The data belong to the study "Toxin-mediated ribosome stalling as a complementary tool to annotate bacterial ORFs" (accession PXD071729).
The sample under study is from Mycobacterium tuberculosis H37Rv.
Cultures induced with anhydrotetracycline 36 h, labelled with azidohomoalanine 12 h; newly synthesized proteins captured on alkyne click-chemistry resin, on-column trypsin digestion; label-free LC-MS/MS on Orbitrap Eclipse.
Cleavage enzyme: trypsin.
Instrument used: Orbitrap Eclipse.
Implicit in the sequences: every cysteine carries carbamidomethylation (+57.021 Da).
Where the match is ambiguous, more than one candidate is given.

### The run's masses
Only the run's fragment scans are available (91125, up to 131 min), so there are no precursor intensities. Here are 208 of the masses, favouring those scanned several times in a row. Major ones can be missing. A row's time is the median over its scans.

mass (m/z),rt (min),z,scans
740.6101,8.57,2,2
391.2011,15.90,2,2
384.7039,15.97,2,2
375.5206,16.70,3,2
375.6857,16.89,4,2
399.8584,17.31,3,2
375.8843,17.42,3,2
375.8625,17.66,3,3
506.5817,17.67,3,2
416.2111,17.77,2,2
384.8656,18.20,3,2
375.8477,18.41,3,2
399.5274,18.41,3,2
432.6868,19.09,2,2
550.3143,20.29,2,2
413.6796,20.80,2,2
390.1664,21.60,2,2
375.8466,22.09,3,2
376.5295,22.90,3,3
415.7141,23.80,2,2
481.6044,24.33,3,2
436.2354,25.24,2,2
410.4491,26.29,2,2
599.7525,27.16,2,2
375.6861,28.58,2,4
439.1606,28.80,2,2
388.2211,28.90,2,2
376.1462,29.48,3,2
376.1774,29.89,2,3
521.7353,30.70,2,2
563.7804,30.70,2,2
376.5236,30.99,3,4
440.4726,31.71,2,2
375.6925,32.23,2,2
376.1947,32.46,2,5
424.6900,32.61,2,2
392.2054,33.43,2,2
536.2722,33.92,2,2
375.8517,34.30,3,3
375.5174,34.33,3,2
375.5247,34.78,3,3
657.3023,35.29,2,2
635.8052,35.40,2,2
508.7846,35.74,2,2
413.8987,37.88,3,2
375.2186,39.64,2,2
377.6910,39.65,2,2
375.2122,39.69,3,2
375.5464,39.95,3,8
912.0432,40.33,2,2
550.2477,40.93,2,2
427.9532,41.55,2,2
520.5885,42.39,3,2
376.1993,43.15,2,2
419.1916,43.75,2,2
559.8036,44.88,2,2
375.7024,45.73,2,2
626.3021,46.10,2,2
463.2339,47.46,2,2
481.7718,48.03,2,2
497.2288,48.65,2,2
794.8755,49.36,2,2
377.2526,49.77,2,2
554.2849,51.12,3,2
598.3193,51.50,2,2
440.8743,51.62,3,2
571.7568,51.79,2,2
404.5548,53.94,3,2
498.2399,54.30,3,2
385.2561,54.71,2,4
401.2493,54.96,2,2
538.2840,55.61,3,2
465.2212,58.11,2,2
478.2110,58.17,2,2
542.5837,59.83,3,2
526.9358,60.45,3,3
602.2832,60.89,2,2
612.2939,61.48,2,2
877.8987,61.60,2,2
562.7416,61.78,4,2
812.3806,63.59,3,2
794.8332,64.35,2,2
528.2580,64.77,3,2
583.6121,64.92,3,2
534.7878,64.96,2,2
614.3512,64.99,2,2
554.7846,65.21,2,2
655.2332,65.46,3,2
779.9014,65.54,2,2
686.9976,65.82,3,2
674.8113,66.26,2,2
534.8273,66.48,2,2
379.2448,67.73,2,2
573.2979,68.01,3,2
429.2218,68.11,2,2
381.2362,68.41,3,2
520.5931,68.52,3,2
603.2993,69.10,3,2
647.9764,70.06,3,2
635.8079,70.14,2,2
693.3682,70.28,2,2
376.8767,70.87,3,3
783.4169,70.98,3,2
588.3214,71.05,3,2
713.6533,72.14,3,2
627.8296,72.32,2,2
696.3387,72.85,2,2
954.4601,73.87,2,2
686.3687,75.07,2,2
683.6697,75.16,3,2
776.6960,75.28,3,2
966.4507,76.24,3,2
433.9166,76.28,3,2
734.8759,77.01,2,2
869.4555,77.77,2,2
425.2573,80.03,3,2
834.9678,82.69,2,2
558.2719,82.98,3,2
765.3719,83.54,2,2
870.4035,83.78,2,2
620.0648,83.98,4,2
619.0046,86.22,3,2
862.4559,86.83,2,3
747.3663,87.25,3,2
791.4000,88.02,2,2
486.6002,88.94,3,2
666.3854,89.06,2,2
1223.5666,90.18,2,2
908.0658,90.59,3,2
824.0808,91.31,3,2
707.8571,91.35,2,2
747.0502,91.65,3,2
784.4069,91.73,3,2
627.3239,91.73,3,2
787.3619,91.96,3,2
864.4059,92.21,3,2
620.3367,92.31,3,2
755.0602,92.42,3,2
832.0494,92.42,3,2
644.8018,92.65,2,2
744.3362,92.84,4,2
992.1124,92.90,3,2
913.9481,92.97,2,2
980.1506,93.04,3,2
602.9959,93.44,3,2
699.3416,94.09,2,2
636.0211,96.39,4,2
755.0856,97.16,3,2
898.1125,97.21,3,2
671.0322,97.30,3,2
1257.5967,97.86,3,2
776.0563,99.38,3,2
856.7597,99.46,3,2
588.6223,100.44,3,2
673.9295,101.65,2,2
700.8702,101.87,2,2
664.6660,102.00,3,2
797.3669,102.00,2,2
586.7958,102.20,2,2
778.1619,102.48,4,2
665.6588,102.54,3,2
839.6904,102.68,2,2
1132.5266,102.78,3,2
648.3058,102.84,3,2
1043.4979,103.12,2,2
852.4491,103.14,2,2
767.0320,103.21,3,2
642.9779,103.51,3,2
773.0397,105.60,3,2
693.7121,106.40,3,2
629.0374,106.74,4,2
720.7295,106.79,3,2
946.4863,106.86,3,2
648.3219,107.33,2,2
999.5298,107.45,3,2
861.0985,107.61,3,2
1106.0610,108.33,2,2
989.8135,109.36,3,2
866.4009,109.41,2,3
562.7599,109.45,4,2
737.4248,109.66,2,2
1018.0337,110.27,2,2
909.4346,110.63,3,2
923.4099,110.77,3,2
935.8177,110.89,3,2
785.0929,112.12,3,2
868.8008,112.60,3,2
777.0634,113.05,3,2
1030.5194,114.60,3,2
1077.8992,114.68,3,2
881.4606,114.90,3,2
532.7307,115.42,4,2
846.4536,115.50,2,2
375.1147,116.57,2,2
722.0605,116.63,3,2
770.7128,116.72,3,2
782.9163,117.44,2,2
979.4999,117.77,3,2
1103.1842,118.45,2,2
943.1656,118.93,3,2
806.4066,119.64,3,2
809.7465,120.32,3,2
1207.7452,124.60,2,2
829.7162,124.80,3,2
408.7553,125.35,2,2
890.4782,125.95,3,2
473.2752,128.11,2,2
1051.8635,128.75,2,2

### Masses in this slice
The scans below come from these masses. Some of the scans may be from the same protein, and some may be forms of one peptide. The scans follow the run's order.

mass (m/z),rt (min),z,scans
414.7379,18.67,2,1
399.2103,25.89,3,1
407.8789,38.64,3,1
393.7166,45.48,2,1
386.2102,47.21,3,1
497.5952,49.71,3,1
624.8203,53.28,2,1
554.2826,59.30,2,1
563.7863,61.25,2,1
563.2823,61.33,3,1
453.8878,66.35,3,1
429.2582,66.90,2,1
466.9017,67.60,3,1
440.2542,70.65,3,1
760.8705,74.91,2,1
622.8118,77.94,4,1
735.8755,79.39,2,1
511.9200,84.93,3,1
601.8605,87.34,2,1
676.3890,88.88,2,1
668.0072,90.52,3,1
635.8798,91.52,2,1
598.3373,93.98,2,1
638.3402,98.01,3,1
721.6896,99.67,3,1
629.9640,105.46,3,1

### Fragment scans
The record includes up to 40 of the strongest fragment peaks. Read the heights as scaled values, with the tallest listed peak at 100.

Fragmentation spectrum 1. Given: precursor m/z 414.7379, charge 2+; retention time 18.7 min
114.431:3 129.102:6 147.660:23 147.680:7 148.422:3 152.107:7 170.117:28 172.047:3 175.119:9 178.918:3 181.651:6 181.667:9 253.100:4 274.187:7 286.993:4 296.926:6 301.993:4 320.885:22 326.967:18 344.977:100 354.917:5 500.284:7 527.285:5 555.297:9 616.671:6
Possible identities: {"ATRPEVR": "fairly high, 90%"}
From: Phosphoribosylformylglycinamidine cyclo-ligase (purM, I6Y4V6)
Ion assignments:
175.119 y1
274.187 y2
500.284 y4
555.297 b5

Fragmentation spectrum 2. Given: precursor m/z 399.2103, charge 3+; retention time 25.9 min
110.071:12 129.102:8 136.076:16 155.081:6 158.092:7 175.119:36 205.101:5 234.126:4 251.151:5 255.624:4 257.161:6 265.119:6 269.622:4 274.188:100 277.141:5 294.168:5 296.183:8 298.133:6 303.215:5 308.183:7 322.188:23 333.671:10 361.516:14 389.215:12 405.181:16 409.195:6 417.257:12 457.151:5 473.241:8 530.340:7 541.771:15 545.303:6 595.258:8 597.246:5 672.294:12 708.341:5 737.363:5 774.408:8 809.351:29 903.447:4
Possible identities: {"LHRDEGVDVR": "high, 99%"}
From: Ferredoxin reductase (Rv0688, P95034)
Ion assignments:
175.119 y1
274.188 y2
389.215 y3
545.303 y5
473.241 y8^2
541.771 y9^2
361.516 y9^3
251.151 b2
708.341 b6
158.092 y1-NH3
257.161 y2-NH3
294.168 int. HR
409.195 int. HRD
110.071 immonium H

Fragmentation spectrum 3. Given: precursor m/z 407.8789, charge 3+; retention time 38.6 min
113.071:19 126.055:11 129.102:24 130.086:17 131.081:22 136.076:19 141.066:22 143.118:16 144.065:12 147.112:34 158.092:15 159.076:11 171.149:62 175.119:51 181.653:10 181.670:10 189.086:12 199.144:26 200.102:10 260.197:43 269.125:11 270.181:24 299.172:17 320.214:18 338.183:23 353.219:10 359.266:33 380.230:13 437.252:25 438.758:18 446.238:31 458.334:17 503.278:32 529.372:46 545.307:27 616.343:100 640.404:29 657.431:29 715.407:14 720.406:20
Possible identities: {"DTERPSVVYR": "high, 99%"}
From: Ribosome hibernation promotion factor (hpf, O05886)
Ion assignments:
175.119 y1
338.183 y2
437.252 y3
720.406 y6
438.758 y7^2
503.278 y8^2
158.092 y1-NH3
189.086 a2
136.076 immonium Y
Likely interfering peptide: GTQAVVLK (2+, m/z 408.25): y1 147.112, b2 159.076, y2 260.197, y3 359.266, y4 458.334, y5 529.372, y6 657.431

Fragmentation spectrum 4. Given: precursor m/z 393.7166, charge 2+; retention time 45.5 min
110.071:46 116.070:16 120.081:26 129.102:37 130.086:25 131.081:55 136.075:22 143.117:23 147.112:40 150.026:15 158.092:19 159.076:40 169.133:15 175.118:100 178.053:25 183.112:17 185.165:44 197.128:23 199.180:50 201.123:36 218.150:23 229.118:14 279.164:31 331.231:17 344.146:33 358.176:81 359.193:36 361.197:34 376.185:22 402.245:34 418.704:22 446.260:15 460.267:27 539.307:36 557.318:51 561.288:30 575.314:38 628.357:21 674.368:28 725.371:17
Possible identities: {"SAAPVWR": "high, 99%"}
From: Probable oxalyl-CoA decarboxylase OxcA (oxcA, O53639)
Ion assignments:
175.118 y1
361.197 y2
460.267 y3
557.318 y4
279.164 y4^2
628.357 y5
159.076 b2
158.092 y1-NH3
539.307 y4-H2O
131.081 a2
Likely interfering peptide: IIDDLAK (2+, m/z 394.23): y1 147.112, y2 218.150, y3 331.231, y4 446.260, y5 561.288, y6 674.368

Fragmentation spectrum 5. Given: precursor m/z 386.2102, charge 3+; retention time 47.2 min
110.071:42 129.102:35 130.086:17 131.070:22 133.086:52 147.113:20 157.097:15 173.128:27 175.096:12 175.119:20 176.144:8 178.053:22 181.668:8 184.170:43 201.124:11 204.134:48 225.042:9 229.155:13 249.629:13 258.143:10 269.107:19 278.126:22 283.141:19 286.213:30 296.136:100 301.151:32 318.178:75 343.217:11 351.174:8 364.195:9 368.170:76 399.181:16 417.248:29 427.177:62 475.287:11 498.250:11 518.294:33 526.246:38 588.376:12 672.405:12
Possible identities: {"SAHMVLTVNGK": "high, 99%"}
From: Lipoarabinomannan carrier protein LprG (lprG, P9WK45)
Ion assignments:
147.113 y1
204.134 y2
318.178 y3
417.248 y4
518.294 y5
296.136 b3
427.177 b4
526.246 b5
129.102 y1-H2O
130.086 y1-NH3
301.151 y3-NH3
278.126 b3-H2O
399.181 a4
498.250 a5
173.128 int. TV-CO
201.124 int. TV
269.107 int. HM
110.071 immonium H

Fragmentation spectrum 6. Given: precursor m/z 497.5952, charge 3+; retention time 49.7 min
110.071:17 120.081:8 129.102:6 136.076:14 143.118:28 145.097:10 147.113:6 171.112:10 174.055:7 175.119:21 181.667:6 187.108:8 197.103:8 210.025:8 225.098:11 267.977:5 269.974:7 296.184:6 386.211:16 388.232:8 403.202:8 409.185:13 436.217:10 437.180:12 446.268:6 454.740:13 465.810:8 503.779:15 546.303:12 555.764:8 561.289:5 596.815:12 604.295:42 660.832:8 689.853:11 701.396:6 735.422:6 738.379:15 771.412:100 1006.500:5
Possible identities: {"GLLPDSHPQSAAAAR": "high, 99%"}
From: Probable oxalyl-CoA decarboxylase OxcA (oxcA, O53639)
Ion assignments:
175.119 y1
388.232 y4
546.303 y6
771.412 y8
386.211 y8^2
454.740 y9^2
555.764 y11^2
604.295 y12^2
403.202 y12^3
660.832 y13^2
171.112 b2
143.118 a2
197.103 int. SH-CO
225.098 int. SH
437.180 int. PDSH
110.071 immonium H

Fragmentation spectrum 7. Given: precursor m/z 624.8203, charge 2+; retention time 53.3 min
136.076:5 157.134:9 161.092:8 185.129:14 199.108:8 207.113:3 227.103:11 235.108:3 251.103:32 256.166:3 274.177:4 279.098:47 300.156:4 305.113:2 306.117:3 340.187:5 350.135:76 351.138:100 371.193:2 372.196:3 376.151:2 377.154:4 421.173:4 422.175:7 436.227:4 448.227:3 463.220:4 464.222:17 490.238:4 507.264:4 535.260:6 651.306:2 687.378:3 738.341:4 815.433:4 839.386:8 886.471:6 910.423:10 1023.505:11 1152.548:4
Possible identities: {"GAAYAQADNVIR": "fairly high, 90%"}
From: Probable oxalyl-CoA decarboxylase OxcA (oxcA, O53639)
Ion assignments:
687.378 y6
815.433 y7
886.471 y8
136.076 immonium Y
Likely interfering peptide: PELATSGNAFDK (2+, m/z 625.31): b2 227.103, b3 340.187, y6 651.306, y7 738.341, y8 839.386, y9 910.423, y10 1023.505, y11 1152.548

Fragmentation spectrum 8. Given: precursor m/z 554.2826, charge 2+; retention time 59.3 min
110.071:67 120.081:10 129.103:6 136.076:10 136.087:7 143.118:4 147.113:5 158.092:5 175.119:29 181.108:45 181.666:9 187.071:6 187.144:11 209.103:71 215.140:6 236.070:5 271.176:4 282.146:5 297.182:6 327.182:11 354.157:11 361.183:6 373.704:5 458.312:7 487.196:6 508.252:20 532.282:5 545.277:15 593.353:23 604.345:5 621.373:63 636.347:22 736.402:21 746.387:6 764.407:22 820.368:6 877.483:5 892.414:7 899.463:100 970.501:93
Possible identities: {"HAYDYGLIR": "high, 99%"}
From: Ribosome hibernation promotion factor (hpf, O05886)
Ion assignments:
175.119 y1
458.312 y4
621.373 y5
736.402 y6
899.463 y7
970.501 y8
209.103 b2
487.196 b4
820.368 b7
158.092 y1-NH3
271.176 y2-NH3
604.345 y5-NH3
354.157 b3-H2O
181.108 a2
545.277 precursor-H2O^2
110.071 immonium H
136.076 immonium Y

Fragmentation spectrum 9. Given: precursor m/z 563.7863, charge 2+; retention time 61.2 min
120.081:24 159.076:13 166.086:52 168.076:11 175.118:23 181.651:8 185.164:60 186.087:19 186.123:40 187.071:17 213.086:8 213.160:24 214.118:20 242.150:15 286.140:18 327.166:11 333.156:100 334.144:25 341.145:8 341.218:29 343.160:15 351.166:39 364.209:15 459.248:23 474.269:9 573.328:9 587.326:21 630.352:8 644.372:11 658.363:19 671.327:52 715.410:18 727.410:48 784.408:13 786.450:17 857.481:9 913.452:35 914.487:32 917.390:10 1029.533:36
Possible identities: {"NVEIPDHFR": "high, 99%"}
From: Ribosome hibernation promotion factor (hpf, O05886)
Ion assignments:
175.118 y1
459.248 y3
671.327 y5
784.408 y6
913.452 y7
214.118 b2
343.160 b3
327.166 y5-H2O^2
186.123 a2
120.081 immonium F

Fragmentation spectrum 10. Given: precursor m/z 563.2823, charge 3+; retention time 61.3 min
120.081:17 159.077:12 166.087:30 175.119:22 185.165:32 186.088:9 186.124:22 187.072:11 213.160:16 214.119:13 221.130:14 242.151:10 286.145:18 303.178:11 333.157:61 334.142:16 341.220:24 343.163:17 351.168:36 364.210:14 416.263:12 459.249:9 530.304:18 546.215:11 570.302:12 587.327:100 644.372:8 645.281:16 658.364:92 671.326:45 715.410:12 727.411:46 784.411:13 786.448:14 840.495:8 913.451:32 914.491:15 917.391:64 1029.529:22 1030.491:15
Possible identities: {"TFCHVTGGGLAGNLQR": "high, 99%"}
From: Phosphoribosylformylglycinamidine cyclo-ligase (purM, I6Y4V6)
Ion assignments:
175.119 y1
303.178 y2
416.263 y3
530.304 y4
587.327 y5
658.364 y6
546.215 b4
645.281 b5
917.391 b9
1030.491 b10
570.302 y5-NH3
221.130 a2
159.077 int. TG
242.151 int. LQ
120.081 immonium F
Likely interfering peptide: NVEIPDHFR (2+, m/z 563.79): b2 214.119, b3 343.163, y3 459.249, y5 671.326, y6 784.411, y7 913.451

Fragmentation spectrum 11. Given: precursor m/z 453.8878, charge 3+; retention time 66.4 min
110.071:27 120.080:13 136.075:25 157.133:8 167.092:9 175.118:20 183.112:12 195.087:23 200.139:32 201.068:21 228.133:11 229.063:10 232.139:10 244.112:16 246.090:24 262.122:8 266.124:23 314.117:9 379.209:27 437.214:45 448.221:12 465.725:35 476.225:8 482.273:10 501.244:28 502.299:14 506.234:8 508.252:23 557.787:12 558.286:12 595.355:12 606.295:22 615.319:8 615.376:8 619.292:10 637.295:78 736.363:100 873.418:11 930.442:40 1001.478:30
Possible identities: {"MNLAGHVEEFGR": "high, 99%"}
From: Phosphoribosylformylglycinamidine cyclo-ligase (purM, I6Y4V6)
Ion assignments:
175.118 y1
232.139 y2
379.209 y3
508.252 y4
637.295 y5
736.363 y6
873.418 y7
437.214 y7^2
930.442 y8
465.725 y8^2
1001.478 y9
501.244 y9^2
557.787 y10^2
246.090 b2
606.295 y11-NH3^2
229.063 b2-NH3
167.092 int. GH-CO
195.087 int. GH
200.139 int. NL-CO
228.133 int. NL
266.124 int. AGH
110.071 immonium H
120.080 immonium F
558.286 y10^2 isotope

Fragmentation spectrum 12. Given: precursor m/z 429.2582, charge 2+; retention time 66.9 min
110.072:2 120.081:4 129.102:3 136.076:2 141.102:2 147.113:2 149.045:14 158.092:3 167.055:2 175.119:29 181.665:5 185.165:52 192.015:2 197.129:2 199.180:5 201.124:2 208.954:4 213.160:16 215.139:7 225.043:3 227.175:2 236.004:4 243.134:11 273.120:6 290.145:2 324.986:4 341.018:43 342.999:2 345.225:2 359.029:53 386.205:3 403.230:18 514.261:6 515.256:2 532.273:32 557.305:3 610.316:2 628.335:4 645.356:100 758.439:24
Possible identities: {"VLLEIDR": "high, 99%"}
From: Phosphoribosylformylglycinamidine cyclo-ligase (purM, I6Y4V6)
Ion assignments:
175.119 y1
290.145 y2
403.230 y3
532.273 y4
645.356 y5
758.439 y6
213.160 b2
158.092 y1-NH3
273.120 y2-NH3
386.205 y3-NH3
514.261 y4-H2O
628.335 y5-NH3
185.165 a2
199.180 int. LL-CO
215.139 int. LE-CO
227.175 int. LL
243.134 int. LE

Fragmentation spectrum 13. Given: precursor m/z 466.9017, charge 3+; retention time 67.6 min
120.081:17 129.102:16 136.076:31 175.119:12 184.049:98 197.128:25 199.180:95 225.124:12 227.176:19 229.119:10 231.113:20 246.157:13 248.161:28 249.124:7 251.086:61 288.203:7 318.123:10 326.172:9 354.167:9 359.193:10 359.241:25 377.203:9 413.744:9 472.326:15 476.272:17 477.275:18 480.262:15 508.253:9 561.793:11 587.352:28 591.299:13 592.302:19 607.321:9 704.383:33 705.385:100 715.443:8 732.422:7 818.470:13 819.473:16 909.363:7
Possible identities: {"EFYDEKDIALR": "high, 99%"}
From: Ferredoxin reductase (Rv0688, P95034)
Ion assignments:
175.119 y1
288.203 y2
359.241 y3
472.326 y4
587.352 y5
715.443 y6
480.262 y8^2
561.793 y9^2
413.744 y7-H2O^2
909.363 b7-H2O
249.124 a2
120.081 immonium F
136.076 immonium Y
Likely interfering peptide: LILDVETK (2+, m/z 465.78): b2 227.176, y2 248.161, y3 377.203, y4 476.272, y5 591.299, y6 704.383

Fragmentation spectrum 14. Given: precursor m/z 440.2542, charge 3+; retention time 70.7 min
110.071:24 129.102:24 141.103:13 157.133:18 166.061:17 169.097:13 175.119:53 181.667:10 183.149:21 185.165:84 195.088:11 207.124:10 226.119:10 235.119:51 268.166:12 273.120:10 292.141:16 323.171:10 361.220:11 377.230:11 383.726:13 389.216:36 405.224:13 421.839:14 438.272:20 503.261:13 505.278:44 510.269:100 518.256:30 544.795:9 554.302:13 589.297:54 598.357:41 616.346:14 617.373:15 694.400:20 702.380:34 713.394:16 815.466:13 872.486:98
Possible identities: {"VIPHGLIAEVDR": "high, 99%"}
From: Phosphoribosylformylglycinamidine cyclo-ligase (purM, I6Y4V6)
Ion assignments:
175.119 y1
389.216 y3
518.256 y4
589.297 y5
702.380 y6
815.466 y7
872.486 y8
505.278 y9^2
617.373 b6
273.120 y2-NH3
544.795 y10-H2O^2
185.165 a2
195.088 int. HG
207.124 int. PH-CO
235.119 int. PH
292.141 int. PHG
405.224 int. IPHG
110.071 immonium H

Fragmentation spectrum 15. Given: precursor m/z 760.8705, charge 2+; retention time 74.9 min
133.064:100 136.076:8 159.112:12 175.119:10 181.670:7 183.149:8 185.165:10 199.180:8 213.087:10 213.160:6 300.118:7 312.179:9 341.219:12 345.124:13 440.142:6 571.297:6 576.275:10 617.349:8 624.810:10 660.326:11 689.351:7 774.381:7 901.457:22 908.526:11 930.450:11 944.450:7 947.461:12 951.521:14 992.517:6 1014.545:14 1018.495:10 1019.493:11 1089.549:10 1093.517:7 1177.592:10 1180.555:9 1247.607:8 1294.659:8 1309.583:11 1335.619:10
Possible identities: {"SSVASAAWTGELADR": "fairly high, 90%"}
From: Probable oxalyl-CoA decarboxylase OxcA (oxcA, O53639)
Ion assignments:
175.119 y1
660.326 y6
947.461 y8
1018.495 y9
1089.549 y10
1247.607 y12
1019.493 y9 isotope
Likely interfering peptide: IVESYDLMNAGGPR (2+, m/z 761.37): b2 213.160, y6 571.297, y9 930.450, y10 1093.517, y12 1309.583

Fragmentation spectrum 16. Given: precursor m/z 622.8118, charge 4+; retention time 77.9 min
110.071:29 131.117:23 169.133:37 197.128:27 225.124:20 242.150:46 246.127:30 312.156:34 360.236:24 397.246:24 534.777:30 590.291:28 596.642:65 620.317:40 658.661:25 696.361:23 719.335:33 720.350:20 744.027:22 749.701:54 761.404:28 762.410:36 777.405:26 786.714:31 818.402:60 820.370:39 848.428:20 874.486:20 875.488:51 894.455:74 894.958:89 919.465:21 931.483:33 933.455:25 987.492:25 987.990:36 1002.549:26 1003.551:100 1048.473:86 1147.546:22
Possible identities: {"IQCLGEPHATDVVHLVEDDGRK": "high, 99%"}
From: Ferredoxin reductase (Rv0688, P95034)
Ion assignments:
360.236 y3
590.291 y5
719.335 y6
818.402 y7
931.483 y8
534.777 y9^2
777.405 y14^2
894.455 y16^2
596.642 y16^3
987.492 y18^2
658.661 y18^3
696.361 y19^3
749.701 y20^3
242.150 b2
225.124 b2-NH3
110.071 immonium H
894.958 y16^2 isotope
987.990 y18^2 isotope

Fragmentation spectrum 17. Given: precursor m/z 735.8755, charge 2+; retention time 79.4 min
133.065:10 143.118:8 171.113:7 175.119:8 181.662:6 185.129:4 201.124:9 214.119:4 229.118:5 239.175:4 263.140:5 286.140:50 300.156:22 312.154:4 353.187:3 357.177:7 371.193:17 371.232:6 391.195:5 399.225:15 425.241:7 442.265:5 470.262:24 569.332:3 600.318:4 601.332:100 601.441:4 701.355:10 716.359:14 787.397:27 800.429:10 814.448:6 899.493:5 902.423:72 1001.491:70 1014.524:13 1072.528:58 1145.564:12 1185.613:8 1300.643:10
Possible identities: {"VADLAVDADPLSER": "high, 99%"}
From: Nicotinate-nucleotide--dimethylbenzimidazole phosphoribosyltransferase (cobT, P9WP85)
Ion assignments:
175.119 y1
391.195 y3
601.332 y5
716.359 y6
787.397 y7
902.423 y8
1001.491 y9
1072.528 y10
1185.613 y11
1300.643 y12
171.113 b2
286.140 b3
399.225 b4
470.262 b5
569.332 b6
143.118 a2
371.232 a4
442.265 a5
185.129 int. LA
201.124 int. LS
229.118 int. DL
300.156 int. ADL
357.177 int. AVDA
371.193 int. ADLA

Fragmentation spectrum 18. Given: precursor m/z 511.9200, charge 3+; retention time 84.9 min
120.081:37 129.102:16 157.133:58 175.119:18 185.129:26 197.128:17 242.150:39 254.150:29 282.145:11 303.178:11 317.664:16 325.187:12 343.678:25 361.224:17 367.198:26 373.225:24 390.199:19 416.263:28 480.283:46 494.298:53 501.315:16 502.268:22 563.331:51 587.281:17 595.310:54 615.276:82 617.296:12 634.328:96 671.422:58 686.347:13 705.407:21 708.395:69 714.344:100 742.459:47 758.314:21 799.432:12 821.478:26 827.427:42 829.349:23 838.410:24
Possible identities: {"THDFAEGAAAFLQR": "fairly high, 90%"}
From: Probable enoyl-CoA hydratase EchA11 (Enoyl hydrase) (Unsaturated acyl-CoA hydratase) (Crotonase) (echA11, O06541)
Ion assignments:
175.119 y1
303.178 y2
416.263 y3
563.331 y4
705.407 y6
758.314 b7
829.349 b8
120.081 immonium F

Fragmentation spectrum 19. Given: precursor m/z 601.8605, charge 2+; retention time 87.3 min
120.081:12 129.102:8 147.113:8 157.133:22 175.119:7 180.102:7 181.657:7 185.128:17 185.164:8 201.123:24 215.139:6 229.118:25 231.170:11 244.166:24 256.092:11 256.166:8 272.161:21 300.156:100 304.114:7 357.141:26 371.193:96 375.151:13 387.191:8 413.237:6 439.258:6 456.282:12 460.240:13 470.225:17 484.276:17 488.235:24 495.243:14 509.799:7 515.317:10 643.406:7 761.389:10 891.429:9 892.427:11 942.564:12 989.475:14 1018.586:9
Possible identities: {"AIDLFKPLASK": "high, 99%"}
From: Phosphoribosylformylglycinamidine cyclo-ligase (purM, I6Y4V6)
Ion assignments:
147.113 y1
515.317 y5
643.406 y6
1018.586 y9
509.799 y9^2
185.128 b2
300.156 b3
413.237 b4
129.102 y1-H2O
157.133 a2
272.161 a3
120.081 immonium F

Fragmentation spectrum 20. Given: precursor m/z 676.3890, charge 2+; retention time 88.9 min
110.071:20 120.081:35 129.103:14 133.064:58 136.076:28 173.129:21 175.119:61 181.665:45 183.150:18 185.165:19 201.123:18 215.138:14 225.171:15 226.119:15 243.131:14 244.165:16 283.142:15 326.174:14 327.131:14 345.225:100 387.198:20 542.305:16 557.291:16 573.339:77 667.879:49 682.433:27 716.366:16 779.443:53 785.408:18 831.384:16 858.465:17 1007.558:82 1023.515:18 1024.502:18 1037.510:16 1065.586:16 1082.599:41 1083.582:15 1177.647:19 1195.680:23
Possible identities: {"RIPSLPDLDGIR": "high, 99%"}
From: Ferredoxin reductase (Rv0688, P95034)
Ion assignments:
175.119 y1
345.225 y3
573.339 y5
785.408 y7
1082.599 y10
1195.680 y11
779.443 b7
1007.558 b9
1177.647 b11
667.879 precursor-NH3^2
173.129 int. SL-CO
201.123 int. SL
326.174 int. LPD

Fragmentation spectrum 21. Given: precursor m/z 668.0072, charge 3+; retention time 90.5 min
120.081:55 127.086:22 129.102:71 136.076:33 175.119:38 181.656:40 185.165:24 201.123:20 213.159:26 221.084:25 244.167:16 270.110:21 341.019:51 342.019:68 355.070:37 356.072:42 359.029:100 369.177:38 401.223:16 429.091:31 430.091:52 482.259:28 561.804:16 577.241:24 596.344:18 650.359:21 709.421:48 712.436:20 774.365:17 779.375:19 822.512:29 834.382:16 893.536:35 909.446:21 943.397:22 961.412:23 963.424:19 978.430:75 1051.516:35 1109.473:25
Possible identities: {"VKPGDVIIAMGSSGLHSNGY": "fairly high, 90%"}
From: Phosphoribosylformylglycinamidine cyclo-ligase (purM, I6Y4V6)
Ion assignments:
577.241 y5
834.382 y8
978.430 y10
1109.473 y11
596.344 b6
709.421 b7
822.512 b8
893.536 b9
961.412 y10-NH3
270.110 int. PGD
369.177 int. PGDV
482.259 int. PGDVI
136.076 immonium Y

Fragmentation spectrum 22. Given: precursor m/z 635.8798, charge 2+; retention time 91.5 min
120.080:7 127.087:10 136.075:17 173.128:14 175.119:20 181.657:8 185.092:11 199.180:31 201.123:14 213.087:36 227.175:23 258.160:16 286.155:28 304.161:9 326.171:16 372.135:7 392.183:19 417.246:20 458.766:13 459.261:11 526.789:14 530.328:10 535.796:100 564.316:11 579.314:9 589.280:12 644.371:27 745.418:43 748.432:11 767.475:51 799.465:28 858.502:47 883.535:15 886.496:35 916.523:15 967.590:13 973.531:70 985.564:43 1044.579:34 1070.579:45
Possible identities: {"LLAGPALAFAQAK": "high, 99%"}
From: Probable enoyl-CoA hydratase EchA11 (Enoyl hydrase) (Unsaturated acyl-CoA hydratase) (Crotonase) (echA11, O06541)
Ion assignments:
417.246 y4
564.316 y5
748.432 y7
916.523 y9
458.766 y9^2
973.531 y10
1044.579 y11
227.175 b2
201.123 y2-NH3
199.180 a2
120.080 immonium F
Likely interfering peptide: LSPDLTNLIER (2+, m/z 635.85): y1 175.119, y2 304.161, y4 530.328, y5 644.371, y6 745.418, y7 858.502, y9 1070.579

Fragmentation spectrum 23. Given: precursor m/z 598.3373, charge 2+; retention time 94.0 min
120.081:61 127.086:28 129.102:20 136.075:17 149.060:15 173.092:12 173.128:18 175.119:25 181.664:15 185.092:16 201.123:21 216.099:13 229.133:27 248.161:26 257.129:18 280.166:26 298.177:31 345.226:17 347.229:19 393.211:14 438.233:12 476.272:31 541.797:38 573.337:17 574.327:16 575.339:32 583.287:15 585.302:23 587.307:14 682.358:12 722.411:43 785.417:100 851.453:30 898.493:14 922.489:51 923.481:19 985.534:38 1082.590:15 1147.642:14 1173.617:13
Against scan 20, the neutral mass is about 156.10 Da lighter. Shared peaks include that scan's y1, y3, y5, y7 and y10. Shifted by that mass: that scan's b9 to 851.453 (b8 here).
Possible identities: {"IPSLPDLDGIR": "high, 99%"}
From: Ferredoxin reductase (Rv0688, P95034)
Ion assignments:
175.119 y1
345.226 y3
573.337 y5
785.417 y7
393.211 y7^2
898.493 y8
985.534 y9
1082.590 y10
541.797 y10^2
298.177 b3
851.453 b8
280.166 b3-H2O

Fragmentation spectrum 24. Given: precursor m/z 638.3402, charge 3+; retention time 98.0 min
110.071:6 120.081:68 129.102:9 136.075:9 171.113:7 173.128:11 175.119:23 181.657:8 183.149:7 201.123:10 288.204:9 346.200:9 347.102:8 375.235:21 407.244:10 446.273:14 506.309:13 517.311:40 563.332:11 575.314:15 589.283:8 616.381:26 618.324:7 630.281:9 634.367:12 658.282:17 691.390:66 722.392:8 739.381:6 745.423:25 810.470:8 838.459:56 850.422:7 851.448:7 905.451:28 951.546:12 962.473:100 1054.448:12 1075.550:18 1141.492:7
Possible identities: {"HAVVVGAGFIGCEVAASLR": "high, 99%"}
From: Ferredoxin reductase (Rv0688, P95034)
Ion assignments:
175.119 y1
288.204 y2
375.235 y3
446.273 y4
517.311 y5
616.381 y6
745.423 y7
905.451 y8
962.473 y9
1075.550 y10
407.244 b4
506.309 b5
563.332 b6
634.367 b7
691.390 b8
346.200 b8^2
838.459 b9
951.546 b10
171.113 int. AV
173.128 int. SL-CO
201.123 int. SL
347.102 int. GCE
110.071 immonium H
120.081 immonium F

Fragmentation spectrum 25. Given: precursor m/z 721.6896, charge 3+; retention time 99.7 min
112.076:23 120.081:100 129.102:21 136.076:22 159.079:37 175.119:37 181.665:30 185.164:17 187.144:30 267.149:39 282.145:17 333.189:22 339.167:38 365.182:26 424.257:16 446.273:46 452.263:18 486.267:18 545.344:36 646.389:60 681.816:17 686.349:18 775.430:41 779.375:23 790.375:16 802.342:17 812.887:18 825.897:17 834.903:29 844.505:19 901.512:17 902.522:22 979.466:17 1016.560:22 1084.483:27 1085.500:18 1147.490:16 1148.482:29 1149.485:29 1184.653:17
Possible identities: no confident match

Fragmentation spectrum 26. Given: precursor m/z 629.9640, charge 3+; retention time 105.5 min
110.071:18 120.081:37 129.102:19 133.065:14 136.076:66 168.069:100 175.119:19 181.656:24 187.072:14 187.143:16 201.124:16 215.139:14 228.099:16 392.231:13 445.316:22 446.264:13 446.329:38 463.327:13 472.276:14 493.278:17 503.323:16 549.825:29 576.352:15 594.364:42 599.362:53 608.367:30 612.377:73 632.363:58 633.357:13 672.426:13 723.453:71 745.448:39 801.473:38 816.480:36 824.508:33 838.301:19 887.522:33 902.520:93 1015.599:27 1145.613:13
Possible identities: {"GEACADSFYAALESAVVK": "fairly high, 90%"}
From: Ribosome hibernation promotion factor (hpf, O05886)
Ion assignments:
503.323 y5
632.363 y6
745.448 y7
816.480 y8
887.522 y9
187.072 b2
838.301 b8
129.102 y1-H2O
120.081 immonium F
136.076 immonium Y

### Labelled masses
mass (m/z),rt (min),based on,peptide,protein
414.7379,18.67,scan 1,ATRPEVR,purM
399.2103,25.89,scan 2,LHRDEGVDVR,Ferredoxin reductase (P95034)
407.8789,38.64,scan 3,DTERPSVVYR,hpf
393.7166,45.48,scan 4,SAAPVWR,oxcA
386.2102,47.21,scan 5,SAHMVLTVNGK,lprG
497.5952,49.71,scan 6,GLLPDSHPQSAAAAR,oxcA
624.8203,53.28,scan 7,GAAYAQADNVIR,oxcA
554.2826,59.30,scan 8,HAYDYGLIR,hpf
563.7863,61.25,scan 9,NVEIPDHFR,hpf
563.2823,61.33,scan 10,TFCHVTGGGLAGNLQR,purM
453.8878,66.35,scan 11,MNLAGHVEEFGR,purM
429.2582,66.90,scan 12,VLLEIDR,purM
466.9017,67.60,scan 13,EFYDEKDIALR,Ferredoxin reductase (P95034)
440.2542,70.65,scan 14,VIPHGLIAEVDR,purM
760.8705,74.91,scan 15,SSVASAAWTGELADR,oxcA
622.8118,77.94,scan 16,IQCLGEPHATDVVHLVEDDGRK,Ferredoxin reductase (P95034)
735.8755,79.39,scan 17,VADLAVDADPLSER,cobT
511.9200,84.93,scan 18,THDFAEGAAAFLQR,echA11
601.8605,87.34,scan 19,AIDLFKPLASK,purM
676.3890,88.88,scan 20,RIPSLPDLDGIR,Ferredoxin reductase (P95034)
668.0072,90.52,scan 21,VKPGDVIIAMGSSGLHSNGY,purM
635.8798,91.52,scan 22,LLAGPALAFAQAK,echA11
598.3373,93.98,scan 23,IPSLPDLDGIR,Ferredoxin reductase (P95034)
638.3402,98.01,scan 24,HAVVVGAGFIGCEVAASLR,Ferredoxin reductase (P95034)
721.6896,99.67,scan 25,not assigned,-
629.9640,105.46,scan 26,GEACADSFYAALESAVVK,hpf

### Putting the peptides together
- Scans 1, 10, 11, 12, 14, 19 and 21: 7 peptides of Phosphoribosylformylglycinamidine cyclo-ligase (purM, I6Y4V6). These scans cover residues 32-49, 185-204, 210-228 and 256-283 of its 364 residues.
- Scans 2, 13, 16, 20, 23 and 24: 6 peptides of Ferredoxin reductase (Rv0688, P95034). These scans cover residues 77-87, 125-136, 156-174, 205-214 and 340-361 of its 406 residues.
- Scans 3, 8, 9 and 26: 4 peptides of Ribosome hibernation promotion factor (hpf, O05886). These scans cover residues 27-35, 87-104, 198-207 and 209-217 of its 219 residues.
- Scans 4, 6, 7 and 15: 4 peptides of Probable oxalyl-CoA decarboxylase OxcA (oxcA, O53639). These scans cover residues 226-237, 255-269, 343-357 and 494-500 of its 582 residues.
- Scans 18 and 22: 2 peptides of Probable enoyl-CoA hydratase EchA11 (Enoyl hydrase) (Unsaturated acyl-CoA hydratase) (Crotonase) (echA11, O06541). These scans cover residues 207-219 and 247-260 of its 268 residues.